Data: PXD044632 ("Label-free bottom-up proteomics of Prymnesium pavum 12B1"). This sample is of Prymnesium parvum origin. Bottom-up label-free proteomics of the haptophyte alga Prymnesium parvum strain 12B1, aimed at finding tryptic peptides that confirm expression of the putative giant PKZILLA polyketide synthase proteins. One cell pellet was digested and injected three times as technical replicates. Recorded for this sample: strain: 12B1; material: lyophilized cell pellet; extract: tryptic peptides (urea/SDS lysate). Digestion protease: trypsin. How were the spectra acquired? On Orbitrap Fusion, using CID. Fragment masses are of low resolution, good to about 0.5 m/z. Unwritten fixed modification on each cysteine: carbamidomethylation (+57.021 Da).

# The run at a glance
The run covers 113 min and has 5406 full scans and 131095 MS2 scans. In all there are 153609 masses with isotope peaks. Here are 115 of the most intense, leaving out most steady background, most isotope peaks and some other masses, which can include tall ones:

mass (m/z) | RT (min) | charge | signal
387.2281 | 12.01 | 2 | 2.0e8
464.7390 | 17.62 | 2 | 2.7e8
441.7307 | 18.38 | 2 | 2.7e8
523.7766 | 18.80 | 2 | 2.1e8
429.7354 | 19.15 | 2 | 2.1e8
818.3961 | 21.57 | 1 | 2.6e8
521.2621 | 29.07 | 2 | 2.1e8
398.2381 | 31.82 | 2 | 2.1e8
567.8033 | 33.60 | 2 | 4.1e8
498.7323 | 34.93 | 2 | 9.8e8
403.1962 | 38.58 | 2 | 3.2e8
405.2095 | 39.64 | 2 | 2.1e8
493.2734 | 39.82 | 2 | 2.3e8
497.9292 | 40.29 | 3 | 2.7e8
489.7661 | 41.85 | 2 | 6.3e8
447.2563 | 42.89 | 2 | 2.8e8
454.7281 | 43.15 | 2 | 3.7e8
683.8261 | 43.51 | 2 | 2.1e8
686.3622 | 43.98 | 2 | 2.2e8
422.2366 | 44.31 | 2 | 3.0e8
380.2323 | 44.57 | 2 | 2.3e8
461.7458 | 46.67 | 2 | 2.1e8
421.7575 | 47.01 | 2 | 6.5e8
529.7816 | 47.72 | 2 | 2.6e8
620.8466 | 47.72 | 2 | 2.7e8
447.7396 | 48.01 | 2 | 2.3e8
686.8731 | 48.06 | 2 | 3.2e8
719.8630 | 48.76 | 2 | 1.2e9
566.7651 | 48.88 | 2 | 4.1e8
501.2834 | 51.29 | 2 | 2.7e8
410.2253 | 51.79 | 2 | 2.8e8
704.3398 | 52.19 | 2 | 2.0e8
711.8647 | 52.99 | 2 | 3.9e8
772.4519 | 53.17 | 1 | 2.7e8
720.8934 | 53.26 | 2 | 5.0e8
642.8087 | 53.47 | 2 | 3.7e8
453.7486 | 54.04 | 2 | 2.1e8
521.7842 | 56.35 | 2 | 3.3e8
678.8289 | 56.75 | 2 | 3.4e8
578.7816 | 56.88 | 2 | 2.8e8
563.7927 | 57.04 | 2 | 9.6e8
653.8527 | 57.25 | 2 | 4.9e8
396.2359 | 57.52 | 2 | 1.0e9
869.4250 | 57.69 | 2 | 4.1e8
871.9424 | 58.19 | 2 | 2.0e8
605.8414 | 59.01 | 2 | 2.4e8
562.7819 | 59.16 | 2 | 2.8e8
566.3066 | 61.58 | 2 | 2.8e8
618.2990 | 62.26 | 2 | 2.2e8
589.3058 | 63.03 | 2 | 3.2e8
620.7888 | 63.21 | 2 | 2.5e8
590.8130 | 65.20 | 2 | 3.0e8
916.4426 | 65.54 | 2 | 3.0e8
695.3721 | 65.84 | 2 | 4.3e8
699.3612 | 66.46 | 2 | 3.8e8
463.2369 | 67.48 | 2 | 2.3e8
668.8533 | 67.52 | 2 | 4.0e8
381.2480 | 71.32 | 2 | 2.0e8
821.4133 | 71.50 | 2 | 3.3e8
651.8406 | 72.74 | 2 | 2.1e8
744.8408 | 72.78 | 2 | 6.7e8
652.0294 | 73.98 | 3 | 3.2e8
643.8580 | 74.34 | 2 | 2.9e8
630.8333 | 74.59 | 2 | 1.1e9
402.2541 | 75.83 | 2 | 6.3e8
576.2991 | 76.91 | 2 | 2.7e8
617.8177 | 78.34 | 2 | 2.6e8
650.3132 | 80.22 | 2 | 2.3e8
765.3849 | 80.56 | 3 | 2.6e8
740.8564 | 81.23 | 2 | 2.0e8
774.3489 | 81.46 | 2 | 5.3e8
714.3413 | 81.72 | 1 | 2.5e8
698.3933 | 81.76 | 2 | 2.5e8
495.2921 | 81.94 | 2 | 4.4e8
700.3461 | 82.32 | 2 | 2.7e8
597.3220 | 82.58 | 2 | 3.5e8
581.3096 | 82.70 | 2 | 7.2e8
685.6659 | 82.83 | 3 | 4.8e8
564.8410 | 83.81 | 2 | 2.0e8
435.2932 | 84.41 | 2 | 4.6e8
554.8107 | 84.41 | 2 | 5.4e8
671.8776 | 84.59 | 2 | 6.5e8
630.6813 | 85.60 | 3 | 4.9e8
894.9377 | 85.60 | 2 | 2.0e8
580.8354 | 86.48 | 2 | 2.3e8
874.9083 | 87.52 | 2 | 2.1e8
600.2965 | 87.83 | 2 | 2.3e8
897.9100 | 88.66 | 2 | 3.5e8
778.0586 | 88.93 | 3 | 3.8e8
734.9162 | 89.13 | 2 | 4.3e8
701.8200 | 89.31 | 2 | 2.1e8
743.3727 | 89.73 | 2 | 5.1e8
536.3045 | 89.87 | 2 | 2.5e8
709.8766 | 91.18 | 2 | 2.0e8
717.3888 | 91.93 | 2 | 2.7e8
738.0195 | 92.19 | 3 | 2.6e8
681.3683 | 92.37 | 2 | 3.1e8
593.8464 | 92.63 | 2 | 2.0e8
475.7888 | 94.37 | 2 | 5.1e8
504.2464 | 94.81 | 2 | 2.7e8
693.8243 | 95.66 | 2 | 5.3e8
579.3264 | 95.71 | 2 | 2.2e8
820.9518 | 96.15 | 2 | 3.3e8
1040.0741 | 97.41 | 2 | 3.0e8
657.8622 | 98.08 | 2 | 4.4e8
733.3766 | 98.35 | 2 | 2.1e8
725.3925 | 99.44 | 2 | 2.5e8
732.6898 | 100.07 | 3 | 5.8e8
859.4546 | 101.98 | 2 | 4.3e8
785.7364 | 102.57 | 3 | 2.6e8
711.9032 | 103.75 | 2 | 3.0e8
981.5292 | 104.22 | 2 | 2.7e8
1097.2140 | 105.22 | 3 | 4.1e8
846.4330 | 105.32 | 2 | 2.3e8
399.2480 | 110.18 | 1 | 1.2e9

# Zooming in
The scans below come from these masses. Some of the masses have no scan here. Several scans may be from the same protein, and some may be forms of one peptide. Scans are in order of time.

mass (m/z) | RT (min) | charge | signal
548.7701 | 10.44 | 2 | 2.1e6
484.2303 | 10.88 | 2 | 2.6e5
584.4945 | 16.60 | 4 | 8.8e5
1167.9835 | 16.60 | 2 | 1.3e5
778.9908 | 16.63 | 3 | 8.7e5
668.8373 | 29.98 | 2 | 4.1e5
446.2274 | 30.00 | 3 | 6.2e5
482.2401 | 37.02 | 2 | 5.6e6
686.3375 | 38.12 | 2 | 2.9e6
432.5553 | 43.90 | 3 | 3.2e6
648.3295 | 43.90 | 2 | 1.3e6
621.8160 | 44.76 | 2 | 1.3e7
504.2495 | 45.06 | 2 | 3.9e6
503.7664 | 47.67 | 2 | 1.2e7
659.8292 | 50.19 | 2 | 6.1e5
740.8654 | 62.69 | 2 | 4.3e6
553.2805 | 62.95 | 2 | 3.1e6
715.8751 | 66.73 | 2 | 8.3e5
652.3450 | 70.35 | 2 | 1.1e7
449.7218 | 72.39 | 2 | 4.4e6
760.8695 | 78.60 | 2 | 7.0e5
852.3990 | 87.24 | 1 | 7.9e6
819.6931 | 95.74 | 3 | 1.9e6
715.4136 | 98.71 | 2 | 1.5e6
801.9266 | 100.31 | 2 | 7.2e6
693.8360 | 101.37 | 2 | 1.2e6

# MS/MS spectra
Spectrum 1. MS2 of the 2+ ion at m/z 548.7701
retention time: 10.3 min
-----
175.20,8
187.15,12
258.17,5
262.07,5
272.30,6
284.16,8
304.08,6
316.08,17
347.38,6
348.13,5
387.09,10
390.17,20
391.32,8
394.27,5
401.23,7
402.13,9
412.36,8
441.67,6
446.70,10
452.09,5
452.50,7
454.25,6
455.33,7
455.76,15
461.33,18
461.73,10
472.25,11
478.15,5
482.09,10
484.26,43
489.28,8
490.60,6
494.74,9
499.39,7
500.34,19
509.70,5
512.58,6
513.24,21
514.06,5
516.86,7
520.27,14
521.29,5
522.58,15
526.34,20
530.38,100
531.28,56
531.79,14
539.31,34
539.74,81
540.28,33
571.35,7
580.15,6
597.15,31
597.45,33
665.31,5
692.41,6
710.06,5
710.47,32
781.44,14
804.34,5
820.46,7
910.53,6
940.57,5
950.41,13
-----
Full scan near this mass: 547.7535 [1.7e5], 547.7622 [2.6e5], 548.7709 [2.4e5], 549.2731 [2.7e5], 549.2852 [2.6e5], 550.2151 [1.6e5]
Top candidate: ADEALANGAHK
Est. probability: 99%
Peak annotations: b2 = 187.15, y2 = 284.16, b3 = 316.08, b4 = 387.09, y4-H2O = 394.27, y4 = 412.36, y9 2+ = 455.76, a5 = 472.25, b5 = 500.34, y10 2+ = 513.24, y5 = 526.34, precursor-H2O 2+ = 539.74, b6 = 571.35, y6 = 597.45, y7-H2O = 692.41, y7 = 710.47, y8 = 781.44, y9 = 910.53, b10 = 950.41

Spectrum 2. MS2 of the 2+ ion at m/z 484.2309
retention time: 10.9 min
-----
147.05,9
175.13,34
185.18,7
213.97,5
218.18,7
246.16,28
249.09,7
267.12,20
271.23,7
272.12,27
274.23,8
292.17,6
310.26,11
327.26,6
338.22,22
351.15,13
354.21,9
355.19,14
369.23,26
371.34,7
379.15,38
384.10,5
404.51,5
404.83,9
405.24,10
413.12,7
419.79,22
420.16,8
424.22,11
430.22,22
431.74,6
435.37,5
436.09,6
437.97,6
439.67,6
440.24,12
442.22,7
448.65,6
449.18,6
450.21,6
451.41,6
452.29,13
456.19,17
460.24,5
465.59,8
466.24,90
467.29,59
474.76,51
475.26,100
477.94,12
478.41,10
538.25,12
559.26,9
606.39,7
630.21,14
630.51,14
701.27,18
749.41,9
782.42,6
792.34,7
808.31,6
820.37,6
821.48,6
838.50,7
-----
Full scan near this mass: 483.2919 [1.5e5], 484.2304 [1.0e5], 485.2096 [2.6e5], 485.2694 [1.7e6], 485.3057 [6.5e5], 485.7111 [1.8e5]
Top candidate: [+42.0106]-SHAAEPSAR
Est. probability: 99%
Peak annotations: y1 = 175.13, y2 = 246.16, b2-H2O = 249.09, b2 = 267.12, a3 = 310.26, b3 = 338.22, y7 2+ = 351.15, y8 2+ = 419.79, y4 = 430.22, precursor-H2O 2+ = 475.26, b5 = 538.25, y5 = 559.26, y6 = 630.21, y7 = 701.27, y8-H2O = 820.37, y8-NH3 = 821.48, y8 = 838.50

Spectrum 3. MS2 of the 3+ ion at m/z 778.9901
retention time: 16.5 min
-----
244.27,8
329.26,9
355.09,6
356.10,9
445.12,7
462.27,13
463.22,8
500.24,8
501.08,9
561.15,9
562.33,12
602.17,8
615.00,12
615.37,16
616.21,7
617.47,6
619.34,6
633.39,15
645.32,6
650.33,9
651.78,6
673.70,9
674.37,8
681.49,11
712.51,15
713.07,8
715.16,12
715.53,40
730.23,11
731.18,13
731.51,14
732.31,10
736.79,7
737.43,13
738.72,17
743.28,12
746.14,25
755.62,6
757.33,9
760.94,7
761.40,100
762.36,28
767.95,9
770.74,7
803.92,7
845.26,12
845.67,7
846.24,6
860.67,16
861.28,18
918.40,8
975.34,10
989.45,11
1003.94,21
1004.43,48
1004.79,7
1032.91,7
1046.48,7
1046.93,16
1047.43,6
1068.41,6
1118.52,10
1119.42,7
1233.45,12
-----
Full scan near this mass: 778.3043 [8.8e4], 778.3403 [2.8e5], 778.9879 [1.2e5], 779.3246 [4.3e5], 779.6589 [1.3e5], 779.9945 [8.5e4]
Top candidate: AEKGNDDDEKDEEEEETQPK
Est. probability: 99%
Peak annotations: y2 = 244.27, b3 = 329.26, y3-NH3 = 355.09, b5 = 500.24, y5 = 602.17, b6 = 615.37, b6 13C = 616.21, y10 2+ = 617.47, b12 2+ = 673.70, y11 2+ = 681.49, b7 = 730.23, y6 = 731.51, y12-H2O 2+ = 736.79, b13 2+ = 738.72, y12 2+ = 746.14, y19 3+ = 755.62, b8 = 845.26, y14 2+ = 861.28, y15 2+ = 918.40, y16 2+ = 975.34, y8 = 989.45, y17 2+ = 1003.94, b18 2+ = 1046.48, y9 = 1118.52, y9 13C = 1119.42, y10 = 1233.45

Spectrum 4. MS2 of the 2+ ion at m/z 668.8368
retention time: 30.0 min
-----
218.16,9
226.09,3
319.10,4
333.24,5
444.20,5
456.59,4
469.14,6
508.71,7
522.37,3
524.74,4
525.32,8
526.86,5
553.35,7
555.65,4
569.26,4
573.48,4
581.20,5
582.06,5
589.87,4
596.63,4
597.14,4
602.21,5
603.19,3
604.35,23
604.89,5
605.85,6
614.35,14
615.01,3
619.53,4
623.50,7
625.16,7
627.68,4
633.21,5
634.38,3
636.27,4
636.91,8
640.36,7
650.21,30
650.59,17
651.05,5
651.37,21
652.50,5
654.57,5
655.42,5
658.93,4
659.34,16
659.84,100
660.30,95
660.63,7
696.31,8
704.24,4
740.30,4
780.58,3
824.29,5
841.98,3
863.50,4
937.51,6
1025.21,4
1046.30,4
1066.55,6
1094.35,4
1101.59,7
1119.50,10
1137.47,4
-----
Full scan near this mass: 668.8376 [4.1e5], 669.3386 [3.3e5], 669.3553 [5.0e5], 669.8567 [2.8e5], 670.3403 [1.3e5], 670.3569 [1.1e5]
Top candidate: QAAELKAEYDAK
Est. probability: 99%
Peak annotations: y2 = 218.16, y3 = 333.24, y10 2+ = 569.26, precursor-H2O 2+ = 659.84, y6 = 696.31, y8 = 937.51, y9 = 1066.55, b10-H2O = 1101.59, b10 = 1119.50

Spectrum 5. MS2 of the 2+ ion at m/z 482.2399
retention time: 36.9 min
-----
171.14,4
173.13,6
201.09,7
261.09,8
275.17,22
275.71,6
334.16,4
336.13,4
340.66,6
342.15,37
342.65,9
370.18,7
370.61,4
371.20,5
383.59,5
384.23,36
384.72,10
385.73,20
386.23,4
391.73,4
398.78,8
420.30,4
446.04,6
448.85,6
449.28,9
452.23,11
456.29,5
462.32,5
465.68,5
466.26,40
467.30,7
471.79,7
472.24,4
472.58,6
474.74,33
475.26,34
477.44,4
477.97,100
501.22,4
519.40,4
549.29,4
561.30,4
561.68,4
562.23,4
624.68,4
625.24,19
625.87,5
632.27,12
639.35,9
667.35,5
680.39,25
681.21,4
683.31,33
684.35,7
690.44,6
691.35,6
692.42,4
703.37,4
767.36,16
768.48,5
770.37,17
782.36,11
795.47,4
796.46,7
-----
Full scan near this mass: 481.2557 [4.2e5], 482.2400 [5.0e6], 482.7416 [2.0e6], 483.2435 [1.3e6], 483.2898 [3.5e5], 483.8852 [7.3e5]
Top candidate: unknown

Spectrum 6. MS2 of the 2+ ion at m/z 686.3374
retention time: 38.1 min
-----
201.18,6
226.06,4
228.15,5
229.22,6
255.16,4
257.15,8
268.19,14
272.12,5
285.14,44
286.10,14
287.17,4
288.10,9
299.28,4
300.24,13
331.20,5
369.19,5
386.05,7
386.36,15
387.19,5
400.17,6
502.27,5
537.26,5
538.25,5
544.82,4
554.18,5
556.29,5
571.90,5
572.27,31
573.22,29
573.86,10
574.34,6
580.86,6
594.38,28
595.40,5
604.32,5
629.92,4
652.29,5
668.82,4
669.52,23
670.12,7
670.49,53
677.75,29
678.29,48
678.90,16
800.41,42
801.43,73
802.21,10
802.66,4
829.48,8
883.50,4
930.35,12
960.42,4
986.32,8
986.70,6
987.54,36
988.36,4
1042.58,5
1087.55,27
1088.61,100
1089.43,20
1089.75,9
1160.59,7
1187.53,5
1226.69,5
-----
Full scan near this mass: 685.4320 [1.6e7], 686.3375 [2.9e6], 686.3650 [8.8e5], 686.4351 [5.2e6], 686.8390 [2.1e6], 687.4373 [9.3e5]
Top candidate: NAVTGEPVNDEVK
Est. probability: 90%
Peak annotations: y2-H2O = 228.15, y2-NH3 = 229.22, a3 = 257.15, b3-NH3 = 268.19, b3 = 285.14, b4-NH3 = 369.19, b4 = 386.36, b4 13C = 387.19, b6-H2O = 554.18, b6 = 572.27, y5 = 604.32, b7-NH3 = 652.29, b7 = 669.52, precursor-NH3 2+ = 678.29, y7 = 800.41, y10 = 1087.55

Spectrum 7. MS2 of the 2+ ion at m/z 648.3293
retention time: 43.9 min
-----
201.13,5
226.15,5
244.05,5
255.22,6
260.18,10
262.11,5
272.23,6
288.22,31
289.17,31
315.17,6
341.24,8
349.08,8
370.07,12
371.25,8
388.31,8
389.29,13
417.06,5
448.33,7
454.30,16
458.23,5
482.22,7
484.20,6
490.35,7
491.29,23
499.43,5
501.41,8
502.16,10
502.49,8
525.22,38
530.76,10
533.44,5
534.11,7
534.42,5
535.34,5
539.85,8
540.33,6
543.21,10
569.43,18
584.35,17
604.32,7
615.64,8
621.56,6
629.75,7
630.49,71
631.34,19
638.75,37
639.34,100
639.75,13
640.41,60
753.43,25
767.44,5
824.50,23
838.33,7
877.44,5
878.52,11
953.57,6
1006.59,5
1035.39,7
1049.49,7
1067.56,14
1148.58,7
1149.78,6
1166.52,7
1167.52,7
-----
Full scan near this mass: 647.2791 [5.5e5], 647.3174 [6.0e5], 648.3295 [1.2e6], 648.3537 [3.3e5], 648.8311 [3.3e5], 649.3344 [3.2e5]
Top candidate: EVNEAIADLHGK
Est. probability: 99%
Peak annotations: a2 = 201.13, a3 = 315.17, y3 = 341.24, y4 = 454.30, b5-H2O = 525.22, b5 = 543.21, y5 = 569.43, precursor-H2O 2+ = 639.34, y6 = 640.41, y7 = 753.43, y8 = 824.50, y9 = 953.57, y10-H2O = 1049.49, y10 = 1067.56, y11-H2O = 1148.58, y11-H2O 13C = 1149.78

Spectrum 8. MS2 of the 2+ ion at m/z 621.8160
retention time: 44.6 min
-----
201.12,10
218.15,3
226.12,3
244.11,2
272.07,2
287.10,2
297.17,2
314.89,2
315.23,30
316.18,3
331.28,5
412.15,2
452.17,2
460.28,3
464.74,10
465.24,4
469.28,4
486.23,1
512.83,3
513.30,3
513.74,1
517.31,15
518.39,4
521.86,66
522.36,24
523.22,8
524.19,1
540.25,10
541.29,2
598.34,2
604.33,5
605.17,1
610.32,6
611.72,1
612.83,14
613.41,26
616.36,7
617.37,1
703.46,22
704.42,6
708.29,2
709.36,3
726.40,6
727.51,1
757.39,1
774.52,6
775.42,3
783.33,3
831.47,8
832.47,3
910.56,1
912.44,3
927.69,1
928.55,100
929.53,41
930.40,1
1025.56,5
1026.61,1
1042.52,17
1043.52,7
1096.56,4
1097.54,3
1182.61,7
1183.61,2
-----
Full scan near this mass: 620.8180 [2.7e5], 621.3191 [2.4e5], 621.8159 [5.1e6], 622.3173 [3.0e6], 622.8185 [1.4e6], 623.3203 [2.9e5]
Top candidate: AENPGASVGEIAK
Est. probability: 99%
Peak annotations: b2 = 201.12, y2 = 218.15, a3 = 287.10, b3-H2O = 297.17, b3 = 315.23, y3 = 331.28, b4 = 412.15, b5-NH3 = 452.17, y4 = 460.28, y10 2+ = 464.74, b5 = 469.28, y11-H2O 2+ = 512.83, y5 = 517.31, y5 13C = 518.39, y11 2+ = 521.86, b6 = 540.25, b6 13C = 541.29, b7-NH3 = 610.32, precursor-H2O 2+ = 612.83, y6 = 616.36, y6 13C = 617.37, y7 = 703.46, y7 13C = 704.42, b8-H2O = 708.29, b8-NH3 = 709.36, b8 = 726.40, b8 13C = 727.51, y8 = 774.52, y8 13C = 775.42, b9 = 783.33, y9 = 831.47, y9 13C = 832.47, y10-H2O = 910.56, b10 = 912.44, y10 = 928.55, y10 13C = 929.53, y11 = 1042.52, y11 13C = 1043.52, b12 = 1096.56, b12 13C = 1097.54

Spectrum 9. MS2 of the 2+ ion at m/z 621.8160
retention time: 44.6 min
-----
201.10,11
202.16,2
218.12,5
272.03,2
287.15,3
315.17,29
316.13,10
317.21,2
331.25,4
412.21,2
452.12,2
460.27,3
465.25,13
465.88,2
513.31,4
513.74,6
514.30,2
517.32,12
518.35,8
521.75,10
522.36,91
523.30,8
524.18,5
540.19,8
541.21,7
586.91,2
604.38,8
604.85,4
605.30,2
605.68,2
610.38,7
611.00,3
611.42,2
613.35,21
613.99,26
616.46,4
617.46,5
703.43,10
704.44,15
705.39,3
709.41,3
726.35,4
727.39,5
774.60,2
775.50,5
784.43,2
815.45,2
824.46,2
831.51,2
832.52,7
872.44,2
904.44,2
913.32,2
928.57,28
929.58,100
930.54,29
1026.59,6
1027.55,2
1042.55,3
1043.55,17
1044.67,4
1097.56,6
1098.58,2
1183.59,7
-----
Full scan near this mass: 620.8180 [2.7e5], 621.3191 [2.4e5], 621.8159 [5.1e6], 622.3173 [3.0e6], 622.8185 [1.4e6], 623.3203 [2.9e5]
Same precursor as scan 8 and at about the same time. The peaks in common include that scan's y4, y5, y6, y7, y9, y10, y11 and y11 2+.
Top candidate: AENPGASVGEIAK
Est. probability: 99%
Peak annotations: b2 = 201.10, y2 = 218.12, a3 = 287.15, b3 = 315.17, y3 = 331.25, b4 = 412.21, b5-NH3 = 452.12, y4 = 460.27, y10 2+ = 465.25, y5 = 517.32, y11 2+ = 521.75, b6 = 540.19, b7-NH3 = 610.38, y6 = 616.46, y7 = 703.43, b8-NH3 = 709.41, b8 = 726.35, y9 = 831.51, y10 = 928.57, y11 = 1042.55

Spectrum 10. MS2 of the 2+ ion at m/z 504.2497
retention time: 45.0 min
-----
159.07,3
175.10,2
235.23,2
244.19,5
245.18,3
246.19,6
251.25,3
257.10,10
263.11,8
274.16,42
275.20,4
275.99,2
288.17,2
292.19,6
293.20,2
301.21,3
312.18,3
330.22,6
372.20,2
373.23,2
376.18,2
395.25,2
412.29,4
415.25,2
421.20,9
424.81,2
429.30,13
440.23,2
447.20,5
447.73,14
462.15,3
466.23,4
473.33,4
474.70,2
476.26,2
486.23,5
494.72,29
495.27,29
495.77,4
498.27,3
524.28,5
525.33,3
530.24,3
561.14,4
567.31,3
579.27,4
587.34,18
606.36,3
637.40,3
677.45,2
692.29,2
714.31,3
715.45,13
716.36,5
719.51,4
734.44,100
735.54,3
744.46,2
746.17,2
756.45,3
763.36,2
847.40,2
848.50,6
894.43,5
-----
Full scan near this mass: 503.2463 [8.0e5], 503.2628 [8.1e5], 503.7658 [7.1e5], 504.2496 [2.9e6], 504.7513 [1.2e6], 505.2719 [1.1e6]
Top candidate: ICFGTPGQK
Est. probability: 99%
Peak annotations: a2 = 246.19, y2-H2O or b2-NH3 = 257.10, b2 = 274.16, y2 = 275.20, y4-NH3 = 412.29, b3 = 421.20, y4 = 429.30, y8 2+ = 447.73, precursor-H2O 2+ = 495.27, y5 = 530.24, b5 = 579.27, y6 = 587.34, b7-H2O = 715.45, y7 = 734.44, y7 13C = 735.54, y8 = 894.43

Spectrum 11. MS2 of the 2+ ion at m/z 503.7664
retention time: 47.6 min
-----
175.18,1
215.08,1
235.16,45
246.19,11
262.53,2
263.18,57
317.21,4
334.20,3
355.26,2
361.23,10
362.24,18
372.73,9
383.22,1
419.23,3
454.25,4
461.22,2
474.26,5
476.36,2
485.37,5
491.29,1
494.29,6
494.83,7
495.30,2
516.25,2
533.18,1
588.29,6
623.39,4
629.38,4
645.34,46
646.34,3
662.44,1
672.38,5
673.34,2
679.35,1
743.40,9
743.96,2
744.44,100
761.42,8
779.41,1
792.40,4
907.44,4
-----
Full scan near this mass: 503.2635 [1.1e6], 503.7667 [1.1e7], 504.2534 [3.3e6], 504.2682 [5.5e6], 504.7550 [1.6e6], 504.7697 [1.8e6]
Top candidate: VYVGNLDAR
Est. probability: 99%
Peak annotations: y1 = 175.18, a2 = 235.16, y2 = 246.19, b2 = 263.18, a3 = 334.20, y3 = 361.23, b3 = 362.24, y7 2+ = 372.73, b4 = 419.23, y8 2+ = 454.25, y4 = 474.26, precursor-H2O 2+ = 494.83, b5-NH3 = 516.25, y5 = 588.29, b6-NH3 = 629.38, y6 = 645.34, b6 = 646.34, b7-H2O = 743.40, y7 = 744.44, b7 = 761.42, y8 = 907.44

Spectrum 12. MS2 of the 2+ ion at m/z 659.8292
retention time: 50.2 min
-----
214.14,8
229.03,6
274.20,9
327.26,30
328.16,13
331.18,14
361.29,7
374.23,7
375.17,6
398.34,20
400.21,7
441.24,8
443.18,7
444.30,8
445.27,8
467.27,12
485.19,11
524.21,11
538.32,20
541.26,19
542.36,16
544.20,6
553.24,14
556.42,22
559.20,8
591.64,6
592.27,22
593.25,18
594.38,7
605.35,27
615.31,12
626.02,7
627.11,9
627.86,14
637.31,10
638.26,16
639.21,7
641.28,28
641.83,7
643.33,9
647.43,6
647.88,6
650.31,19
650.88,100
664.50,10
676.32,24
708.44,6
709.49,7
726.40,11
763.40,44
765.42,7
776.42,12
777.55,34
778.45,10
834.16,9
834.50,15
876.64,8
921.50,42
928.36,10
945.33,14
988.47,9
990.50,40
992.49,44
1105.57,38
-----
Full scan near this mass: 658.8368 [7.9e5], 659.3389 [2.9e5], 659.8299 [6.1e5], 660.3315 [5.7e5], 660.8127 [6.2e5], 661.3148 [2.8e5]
Top candidate: NVLASASADESVR
Est. probability: 99%
Peak annotations: b2 = 214.14, y2 = 274.20, b3 = 327.26, y3 = 361.29, b4 = 398.34, b5-H2O = 467.27, b5 = 485.19, b6-H2O = 538.32, y11 2+ = 553.24, b6 = 556.42, y5 = 605.35, b7 = 643.33, precursor-H2O 2+ = 650.88, y6 = 676.32, y7 = 763.40, y8 = 834.50, y9 = 921.50, y10 = 992.49, y11 = 1105.57

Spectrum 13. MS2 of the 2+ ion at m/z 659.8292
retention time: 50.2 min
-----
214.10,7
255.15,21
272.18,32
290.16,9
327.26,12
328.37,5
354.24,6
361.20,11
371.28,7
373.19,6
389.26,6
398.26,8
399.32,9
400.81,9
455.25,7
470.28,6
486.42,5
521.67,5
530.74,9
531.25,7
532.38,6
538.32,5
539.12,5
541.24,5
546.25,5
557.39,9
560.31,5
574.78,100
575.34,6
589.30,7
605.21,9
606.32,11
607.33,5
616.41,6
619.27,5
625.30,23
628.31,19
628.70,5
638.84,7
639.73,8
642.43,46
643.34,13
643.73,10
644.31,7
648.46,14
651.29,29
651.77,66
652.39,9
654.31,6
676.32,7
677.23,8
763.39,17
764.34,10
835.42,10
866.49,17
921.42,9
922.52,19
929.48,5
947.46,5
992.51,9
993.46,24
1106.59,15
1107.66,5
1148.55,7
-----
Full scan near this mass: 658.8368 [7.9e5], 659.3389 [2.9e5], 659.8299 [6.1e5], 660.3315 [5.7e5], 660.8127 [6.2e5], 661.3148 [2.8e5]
The same precursor as scan 12 and at about the same time. The peaks in common include scan 12's b3, b4, y3, y5, y6, y7, y9 and y10.
Top candidate: NVLASASADESVR
Est. probability: 99%
Peak annotations: b2 = 214.10, b3 = 327.26, y3 = 361.20, b4 = 398.26, b6-H2O = 538.32, y5 = 605.21, b7-H2O = 625.30, precursor-NH3 2+ = 651.77, y6 = 676.32, y7 = 763.39, y7 13C = 764.34, y9 = 921.42, y10 = 992.51

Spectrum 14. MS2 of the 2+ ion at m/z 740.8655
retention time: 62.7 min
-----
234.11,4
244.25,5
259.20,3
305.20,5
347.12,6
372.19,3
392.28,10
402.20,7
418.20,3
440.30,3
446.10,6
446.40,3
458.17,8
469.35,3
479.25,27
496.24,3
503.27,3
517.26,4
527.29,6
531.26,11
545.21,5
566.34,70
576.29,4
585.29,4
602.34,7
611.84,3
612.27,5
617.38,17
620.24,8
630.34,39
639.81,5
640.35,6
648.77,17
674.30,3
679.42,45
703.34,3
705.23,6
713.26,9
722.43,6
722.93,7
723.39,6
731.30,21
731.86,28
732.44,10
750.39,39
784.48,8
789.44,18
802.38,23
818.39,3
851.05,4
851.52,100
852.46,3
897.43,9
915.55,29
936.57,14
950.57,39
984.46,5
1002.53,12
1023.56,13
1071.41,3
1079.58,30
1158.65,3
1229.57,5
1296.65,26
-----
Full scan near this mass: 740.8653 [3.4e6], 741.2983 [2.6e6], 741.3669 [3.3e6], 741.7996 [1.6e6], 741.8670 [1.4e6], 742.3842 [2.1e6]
Top candidate: ALGCEVTALSSSASK
Est. probability: 99%
Peak annotations: y2 = 234.11, y3 = 305.20, y4 = 392.28, b4 = 402.20, y5 = 479.25, a5 = 503.27, b5 = 531.26, y6 = 566.34, a6 = 602.34, b6-H2O = 612.27, b6 = 630.34, y13 2+ = 648.77, y7 = 679.42, a7 = 703.34, b7-H2O = 713.26, b7 = 731.30, precursor-H2O 2+ = 731.86, y8 = 750.39, b8-H2O = 784.48, b8 = 802.38, y9 = 851.52, y9 13C = 852.46, b9-H2O = 897.43, b9 = 915.55, y10 = 950.57, b10-H2O = 984.46, b10 = 1002.53, y11 = 1079.58, b12-H2O = 1158.65, b13-H2O = 1229.57, y13 = 1296.65

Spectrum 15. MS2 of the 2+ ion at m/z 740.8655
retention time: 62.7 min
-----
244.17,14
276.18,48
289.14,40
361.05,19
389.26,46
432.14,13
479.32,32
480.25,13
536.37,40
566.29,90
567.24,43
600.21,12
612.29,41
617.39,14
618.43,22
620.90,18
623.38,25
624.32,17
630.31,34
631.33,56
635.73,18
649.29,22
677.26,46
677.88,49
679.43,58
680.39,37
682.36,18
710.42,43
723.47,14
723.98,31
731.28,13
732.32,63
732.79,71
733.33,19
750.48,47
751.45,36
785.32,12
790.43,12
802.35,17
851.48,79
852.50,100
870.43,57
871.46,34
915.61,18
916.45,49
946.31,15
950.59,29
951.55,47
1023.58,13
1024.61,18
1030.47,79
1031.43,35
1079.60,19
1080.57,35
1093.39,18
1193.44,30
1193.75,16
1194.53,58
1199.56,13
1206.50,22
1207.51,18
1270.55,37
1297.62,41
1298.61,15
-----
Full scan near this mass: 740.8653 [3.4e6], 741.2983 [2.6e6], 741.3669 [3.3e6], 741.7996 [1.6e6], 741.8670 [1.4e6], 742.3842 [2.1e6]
Same precursor as scan 14 and at about the same time. Recurring here: scan 14's b9, y5, y6, y7, y8, y9, y10 and y11.
Top candidate: ALGCEVTALSSSASK
Est. probability: 99%
Peak annotations: y5 = 479.32, y5 13C = 480.25, y6 = 566.29, y6 13C = 567.24, b6-H2O = 612.29, b6 = 630.31, y7 = 679.43, b7 = 731.28, precursor-H2O 2+ = 732.32, y8 = 750.48, b8 = 802.35, y9 = 851.48, b9 = 915.61, y10 = 950.59, y11 = 1079.60

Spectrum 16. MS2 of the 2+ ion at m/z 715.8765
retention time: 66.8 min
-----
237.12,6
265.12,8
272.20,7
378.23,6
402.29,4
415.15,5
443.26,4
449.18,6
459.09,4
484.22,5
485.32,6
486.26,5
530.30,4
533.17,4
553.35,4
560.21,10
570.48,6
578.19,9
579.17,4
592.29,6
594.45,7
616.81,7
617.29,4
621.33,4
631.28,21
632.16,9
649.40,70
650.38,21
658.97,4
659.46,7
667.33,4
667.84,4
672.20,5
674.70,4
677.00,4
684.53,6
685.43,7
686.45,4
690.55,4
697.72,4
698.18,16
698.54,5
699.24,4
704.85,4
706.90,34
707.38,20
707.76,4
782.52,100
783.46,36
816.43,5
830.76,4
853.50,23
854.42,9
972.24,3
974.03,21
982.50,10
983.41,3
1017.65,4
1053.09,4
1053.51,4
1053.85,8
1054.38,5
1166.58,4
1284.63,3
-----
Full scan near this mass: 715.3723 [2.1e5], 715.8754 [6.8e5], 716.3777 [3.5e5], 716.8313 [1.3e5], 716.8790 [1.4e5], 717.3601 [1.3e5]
Top candidate: TYIAEAPPELAQK
Est. probability: 99%
Peak annotations: a2 = 237.12, b2 = 265.12, b3 = 378.23, b4 = 449.18, b5-H2O = 560.21, b5 = 578.19, b5 13C = 579.17, a6 = 621.33, b6-H2O = 631.28, b6-H2O 13C = 632.16, b6 = 649.40, b6 13C = 650.38, y6-H2O = 667.33, y6 = 685.43, y6 13C = 686.45, precursor-H2O 2+ = 706.90, y7 = 782.52, y7 13C = 783.46, y8 = 853.50, y8 13C = 854.42, y9 = 982.50, y9 13C = 983.41, y10 = 1053.51, y11 = 1166.58, b12 = 1284.63

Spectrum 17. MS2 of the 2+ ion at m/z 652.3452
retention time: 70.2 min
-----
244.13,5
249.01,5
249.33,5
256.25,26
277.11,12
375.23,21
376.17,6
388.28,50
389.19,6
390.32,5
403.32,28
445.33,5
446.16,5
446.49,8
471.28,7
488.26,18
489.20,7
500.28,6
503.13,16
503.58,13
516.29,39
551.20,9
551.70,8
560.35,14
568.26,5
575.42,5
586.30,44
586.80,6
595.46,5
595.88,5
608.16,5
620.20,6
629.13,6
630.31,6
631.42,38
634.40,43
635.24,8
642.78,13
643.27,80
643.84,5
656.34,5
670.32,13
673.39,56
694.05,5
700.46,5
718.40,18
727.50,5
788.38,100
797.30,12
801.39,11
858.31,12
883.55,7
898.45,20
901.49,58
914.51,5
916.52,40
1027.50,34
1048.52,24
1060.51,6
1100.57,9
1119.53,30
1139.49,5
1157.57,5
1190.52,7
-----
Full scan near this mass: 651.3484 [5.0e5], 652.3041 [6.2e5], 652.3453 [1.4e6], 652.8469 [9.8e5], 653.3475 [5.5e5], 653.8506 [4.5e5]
Top candidate: LAAFLDSPTPSGK
Est. probability: 99%
Peak annotations: b3 = 256.25, a4 = 375.23, y4 = 388.28, y4 13C = 389.19, b4 = 403.32, y5-H2O = 471.28, a5 = 488.26, b5 = 516.29, y11 2+ = 560.35, y6-H2O = 568.26, y6 = 586.30, y12 2+ = 595.88, b6 = 631.42, precursor-H2O 2+ = 643.27, y7-NH3 = 656.34, y7 = 673.39, b7-H2O = 700.46, b7 = 718.40, y8 = 788.38, y9-H2O = 883.55, b9-H2O = 898.45, y9 = 901.49, b9 = 916.52, y10 = 1048.52, b11 = 1100.57, y11 = 1119.53, b12 = 1157.57

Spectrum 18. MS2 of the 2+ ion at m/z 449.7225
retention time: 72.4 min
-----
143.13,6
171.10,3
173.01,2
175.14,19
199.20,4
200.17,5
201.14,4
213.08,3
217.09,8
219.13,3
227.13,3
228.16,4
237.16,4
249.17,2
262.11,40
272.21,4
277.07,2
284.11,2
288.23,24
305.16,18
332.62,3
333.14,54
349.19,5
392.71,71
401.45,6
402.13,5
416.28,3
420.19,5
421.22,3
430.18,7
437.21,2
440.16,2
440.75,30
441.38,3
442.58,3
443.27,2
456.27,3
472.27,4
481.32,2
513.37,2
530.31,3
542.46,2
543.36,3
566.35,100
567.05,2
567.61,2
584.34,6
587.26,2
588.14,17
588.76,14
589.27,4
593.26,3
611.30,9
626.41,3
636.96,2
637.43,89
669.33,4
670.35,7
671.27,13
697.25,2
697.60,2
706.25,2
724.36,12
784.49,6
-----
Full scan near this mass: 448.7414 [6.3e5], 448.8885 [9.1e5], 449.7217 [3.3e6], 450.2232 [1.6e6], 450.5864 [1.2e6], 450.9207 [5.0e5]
Top candidate: GGFADYIR
Est. probability: 90%
Peak annotations: y1 = 175.14, b3 = 262.11, y2 = 288.23, a4 = 305.16, b4 = 333.14, y6 2+ = 392.71, a5 = 420.19, b5-H2O = 430.18, precursor-H2O 2+ = 440.75, y4 = 566.35, b6-H2O = 593.26, b6 = 611.30, y5 = 637.43, b7-H2O = 706.25, b7 = 724.36, y6 = 784.49

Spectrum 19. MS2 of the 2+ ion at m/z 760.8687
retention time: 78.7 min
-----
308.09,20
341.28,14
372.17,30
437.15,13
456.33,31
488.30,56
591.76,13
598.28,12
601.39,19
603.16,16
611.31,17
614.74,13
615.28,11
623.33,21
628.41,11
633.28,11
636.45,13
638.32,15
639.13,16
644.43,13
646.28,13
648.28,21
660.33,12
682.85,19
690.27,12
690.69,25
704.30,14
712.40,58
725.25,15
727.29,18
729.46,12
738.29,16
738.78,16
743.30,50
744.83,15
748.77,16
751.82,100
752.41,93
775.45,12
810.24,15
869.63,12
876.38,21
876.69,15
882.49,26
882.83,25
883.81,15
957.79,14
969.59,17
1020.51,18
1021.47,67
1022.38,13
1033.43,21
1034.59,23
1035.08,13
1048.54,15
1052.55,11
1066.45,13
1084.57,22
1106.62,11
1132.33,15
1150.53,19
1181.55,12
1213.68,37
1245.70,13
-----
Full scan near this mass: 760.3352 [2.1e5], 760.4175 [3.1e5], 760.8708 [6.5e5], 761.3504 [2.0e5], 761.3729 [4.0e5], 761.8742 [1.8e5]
Top candidate: FCEDSPALLGVGGAK
Est. probability: 90%
Peak annotations: b2 = 308.09, b3 = 437.15, y6 = 488.30, y7 = 601.39, a5 = 611.31, b5 = 639.13, precursor-H2O 2+ = 751.82, y10 = 882.49, y11 = 969.59, b9 = 1033.43, y12 = 1084.57, y13 = 1213.68

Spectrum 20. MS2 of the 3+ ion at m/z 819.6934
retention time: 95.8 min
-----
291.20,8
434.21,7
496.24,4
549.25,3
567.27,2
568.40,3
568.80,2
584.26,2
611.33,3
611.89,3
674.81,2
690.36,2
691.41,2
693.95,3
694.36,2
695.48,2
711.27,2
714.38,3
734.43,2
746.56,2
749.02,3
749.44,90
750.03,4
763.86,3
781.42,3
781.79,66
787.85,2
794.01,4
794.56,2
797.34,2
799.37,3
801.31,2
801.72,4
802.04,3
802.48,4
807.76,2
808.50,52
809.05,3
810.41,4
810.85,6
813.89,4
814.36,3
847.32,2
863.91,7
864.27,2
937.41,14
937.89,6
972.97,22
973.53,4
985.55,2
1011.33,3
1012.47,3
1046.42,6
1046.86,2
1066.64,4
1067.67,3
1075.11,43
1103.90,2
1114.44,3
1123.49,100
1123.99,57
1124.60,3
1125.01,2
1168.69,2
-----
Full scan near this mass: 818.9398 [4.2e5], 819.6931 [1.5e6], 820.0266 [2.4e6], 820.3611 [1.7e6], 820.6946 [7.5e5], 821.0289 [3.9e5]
Top candidate: NPPGFAFVTFEDDRDAEDCVR
Est. probability: 99%
Peak annotations: b3-H2O = 291.20, y3 = 434.21, b5-NH3 = 496.24, y4 = 549.25, b6-NH3 = 567.27, b6 = 584.26, y11 2+ = 690.36, y6 = 749.44, y12 2+ = 763.86, y20 3+ = 781.79, b14 2+ = 797.34, y7-NH3 = 847.32, y14 2+ = 863.91, y15 2+ = 937.41, y16 2+ = 972.97, b18 2+ = 1012.47, y17 2+ = 1046.42, y18 2+ = 1075.11, y19 2+ = 1123.49

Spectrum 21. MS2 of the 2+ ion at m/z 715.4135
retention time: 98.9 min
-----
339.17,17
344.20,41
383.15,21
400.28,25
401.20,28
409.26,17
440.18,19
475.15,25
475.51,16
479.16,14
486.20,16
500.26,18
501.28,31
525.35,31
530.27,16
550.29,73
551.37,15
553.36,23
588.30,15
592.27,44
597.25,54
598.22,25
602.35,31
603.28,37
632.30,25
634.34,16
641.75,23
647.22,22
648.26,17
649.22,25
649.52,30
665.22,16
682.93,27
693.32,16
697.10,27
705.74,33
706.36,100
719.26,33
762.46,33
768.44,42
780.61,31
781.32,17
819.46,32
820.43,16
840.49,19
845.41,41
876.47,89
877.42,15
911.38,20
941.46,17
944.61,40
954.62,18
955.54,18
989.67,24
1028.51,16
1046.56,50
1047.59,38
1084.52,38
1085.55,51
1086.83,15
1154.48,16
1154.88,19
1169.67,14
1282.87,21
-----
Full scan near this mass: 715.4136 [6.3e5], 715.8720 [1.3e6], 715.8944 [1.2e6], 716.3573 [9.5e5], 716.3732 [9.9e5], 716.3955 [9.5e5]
Top candidate: VGILGLGGLGNM[+15.9949]ALK with an M+1 precursor
Est. probability: 99%
Peak annotations: b4 = 383.15, b5 = 440.18, a6 = 525.35, b6 = 553.36, y5 = 592.27, y6-NH3 = 632.30, y6 = 649.22, precursor-H2O 2+ = 705.74, y7 = 762.46, b9 = 780.61, y8 = 819.46, y8 13C = 820.43, y9 = 876.47, y9 13C = 877.42, y10 = 989.67, y11 = 1046.56, y11 13C = 1047.59, b13 = 1169.67, b14 = 1282.87

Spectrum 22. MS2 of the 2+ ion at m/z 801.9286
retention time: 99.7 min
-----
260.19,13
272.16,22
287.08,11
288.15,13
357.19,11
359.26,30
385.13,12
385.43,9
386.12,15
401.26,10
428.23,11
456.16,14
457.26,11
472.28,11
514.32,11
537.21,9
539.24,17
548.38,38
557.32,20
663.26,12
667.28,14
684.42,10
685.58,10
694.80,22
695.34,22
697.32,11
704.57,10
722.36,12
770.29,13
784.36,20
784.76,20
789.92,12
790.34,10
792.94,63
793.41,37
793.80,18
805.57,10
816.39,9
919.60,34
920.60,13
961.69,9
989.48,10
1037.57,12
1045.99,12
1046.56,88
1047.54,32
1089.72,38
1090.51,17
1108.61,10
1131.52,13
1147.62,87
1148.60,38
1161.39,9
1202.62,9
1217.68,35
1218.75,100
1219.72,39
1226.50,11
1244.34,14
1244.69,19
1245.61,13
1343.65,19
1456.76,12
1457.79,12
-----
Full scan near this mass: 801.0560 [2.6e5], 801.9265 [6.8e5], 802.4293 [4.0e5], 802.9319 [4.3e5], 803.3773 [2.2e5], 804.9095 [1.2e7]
Top candidate: GNDVQGLNTGVFLLR
Est. probability: 99%
Peak annotations: b3 = 287.08, y2 = 288.15, b4 = 386.12, y3 = 401.26, b5 = 514.32, y4 = 548.38, b7-NH3 = 667.28, b7 = 684.42, y6 = 704.57, precursor-H2O 2+ = 792.94, y7 = 805.57, y8 = 919.60, y8 13C = 920.60, b11-H2O = 1037.57, y10 = 1089.72, b12 = 1202.62, y11 = 1217.68

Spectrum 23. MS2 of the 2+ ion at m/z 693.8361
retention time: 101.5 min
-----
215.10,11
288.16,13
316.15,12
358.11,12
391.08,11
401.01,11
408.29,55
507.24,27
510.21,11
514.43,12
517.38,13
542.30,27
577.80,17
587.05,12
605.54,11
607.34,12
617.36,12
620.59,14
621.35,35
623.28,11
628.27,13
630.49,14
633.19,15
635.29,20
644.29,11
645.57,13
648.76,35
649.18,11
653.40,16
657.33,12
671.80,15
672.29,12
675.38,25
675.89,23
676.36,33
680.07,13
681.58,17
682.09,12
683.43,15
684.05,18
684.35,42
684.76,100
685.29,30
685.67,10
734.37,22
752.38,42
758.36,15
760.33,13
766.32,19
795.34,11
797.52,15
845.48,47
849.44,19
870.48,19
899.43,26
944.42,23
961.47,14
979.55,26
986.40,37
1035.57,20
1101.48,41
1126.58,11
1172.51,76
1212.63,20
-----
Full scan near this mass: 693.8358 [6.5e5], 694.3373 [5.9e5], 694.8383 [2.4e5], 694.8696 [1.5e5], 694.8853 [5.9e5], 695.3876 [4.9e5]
Top candidate: ITADSFMNVFNK
Est. probability: 99%
Peak annotations: b2 = 215.10, y3 = 408.29, y4 = 507.24, a6 = 607.34, b6-H2O = 617.36, y5 = 621.35, b6 = 635.29, precursor-H2O 2+ = 684.76, y6 = 752.38, b7 = 766.32, y7 = 899.43, b9-H2O = 961.47, b9 = 979.55, y8 = 986.40, y9 = 1101.48, b10 = 1126.58, y10 = 1172.51

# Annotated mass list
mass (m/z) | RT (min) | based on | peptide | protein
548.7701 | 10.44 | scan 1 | ADEALANGAHK | Enoyl reductase (ER) domain-containing protein (A0AB34KB08)
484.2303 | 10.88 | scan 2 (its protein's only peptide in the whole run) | [+42.0106]-SHAAEPSAR | WH2 domain-containing protein (A0AB34IRY8) (rests on one peptide)
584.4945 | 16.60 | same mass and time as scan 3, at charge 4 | AEKGNDDDEKDEEEEETQPK | HMG box domain-containing protein (A0AB34INW2)
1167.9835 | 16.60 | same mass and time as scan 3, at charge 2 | AEKGNDDDEKDEEEEETQPK | HMG box domain-containing protein (A0AB34INW2)
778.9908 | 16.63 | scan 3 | AEKGNDDDEKDEEEEETQPK | HMG box domain-containing protein (A0AB34INW2)
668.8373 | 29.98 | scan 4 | QAAELKAEYDAK | HMG box domain-containing protein (A0AB34INW2)
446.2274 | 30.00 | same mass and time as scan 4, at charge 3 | QAAELKAEYDAK | HMG box domain-containing protein (A0AB34INW2)
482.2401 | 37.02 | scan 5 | unassigned | -
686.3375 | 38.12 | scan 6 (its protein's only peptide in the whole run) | NAVTGEPVNDEVK | Signal recognition particle 19 kDa protein (A0AB34JY55) (rests on one peptide)
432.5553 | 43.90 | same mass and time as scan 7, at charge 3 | EVNEAIADLHGK | Enoyl reductase (ER) domain-containing protein (A0AB34KB08)
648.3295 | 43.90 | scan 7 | EVNEAIADLHGK | Enoyl reductase (ER) domain-containing protein (A0AB34KB08)
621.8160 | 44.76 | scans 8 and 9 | AENPGASVGEIAK | HMG box domain-containing protein (A0AB34INW2)
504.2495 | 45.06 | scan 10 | ICFGTPGQK | HMG box domain-containing protein (A0AB34INW2)
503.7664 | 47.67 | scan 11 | VYVGNLDAR | RRM domain-containing protein (A0AB34IS36)
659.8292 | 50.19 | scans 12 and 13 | NVLASASADESVR | Uncharacterized protein (A0AB34IR80)
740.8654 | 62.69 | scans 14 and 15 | ALGCEVTALSSSASK | Enoyl reductase (ER) domain-containing protein (A0AB34KB08)
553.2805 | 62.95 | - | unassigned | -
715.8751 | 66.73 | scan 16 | TYIAEAPPELAQK | Uncharacterized protein (A0AB34IRM0)
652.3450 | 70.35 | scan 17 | LAAFLDSPTPSGK | HMG box domain-containing protein (A0AB34INW2)
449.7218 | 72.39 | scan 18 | GGFADYIR | Enoyl reductase (ER) domain-containing protein (A0AB34KB08)
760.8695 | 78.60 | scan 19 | FCEDSPALLGVGGAK | Uncharacterized protein (A0AB34IR80)
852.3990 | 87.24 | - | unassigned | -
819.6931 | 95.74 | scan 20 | NPPGFAFVTFEDDRDAEDCVR | RRM domain-containing protein (A0AB34IS36)
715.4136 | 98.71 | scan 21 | VGILGLGGLGNM[+15.9949]ALK with an M+1 precursor | Enoyl reductase (ER) domain-containing protein (A0AB34KB08)
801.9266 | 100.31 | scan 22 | GNDVQGLNTGVFLLR | Uncharacterized protein (A0AB34IRM0)
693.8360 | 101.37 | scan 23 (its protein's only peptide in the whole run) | ITADSFMNVFNK | Uncharacterized protein (A0AB34ICG9) (rests on one peptide)

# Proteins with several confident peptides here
- Scans 1, 7, 14, 15, 18 and 21: 5 peptides of Enoyl reductase (ER) domain-containing protein (AB1Y20_001102, A0AB34KB08). These scans cover residues 161-168, 211-225, 229-254 and 356-367 of its 378 residues.
- Scans 3, 4, 8, 9, 10 and 17: 5 peptides of HMG box domain-containing protein (AB1Y20_011302, A0AB34INW2). These scans cover residues 77-85, 140-152, 206-218, 238-249 and 355-374 of its 380 residues.
- Scans 11 and 20: 2 peptides of RRM domain-containing protein (AB1Y20_008640, A0AB34IS36). These scans cover residues 76-84 and 108-128 of its 303 residues.
- Scans 12, 13 and 19: 2 peptides of Uncharacterized protein (AB1Y20_012227, A0AB34IR80). These scans cover residues 315-327 and 486-500 of its 612 residues.
- Scans 16 and 22: 2 peptides of Uncharacterized protein (AB1Y20_010481, A0AB34IRM0). These scans cover residues 322-336 and 809-821 of its 860 residues.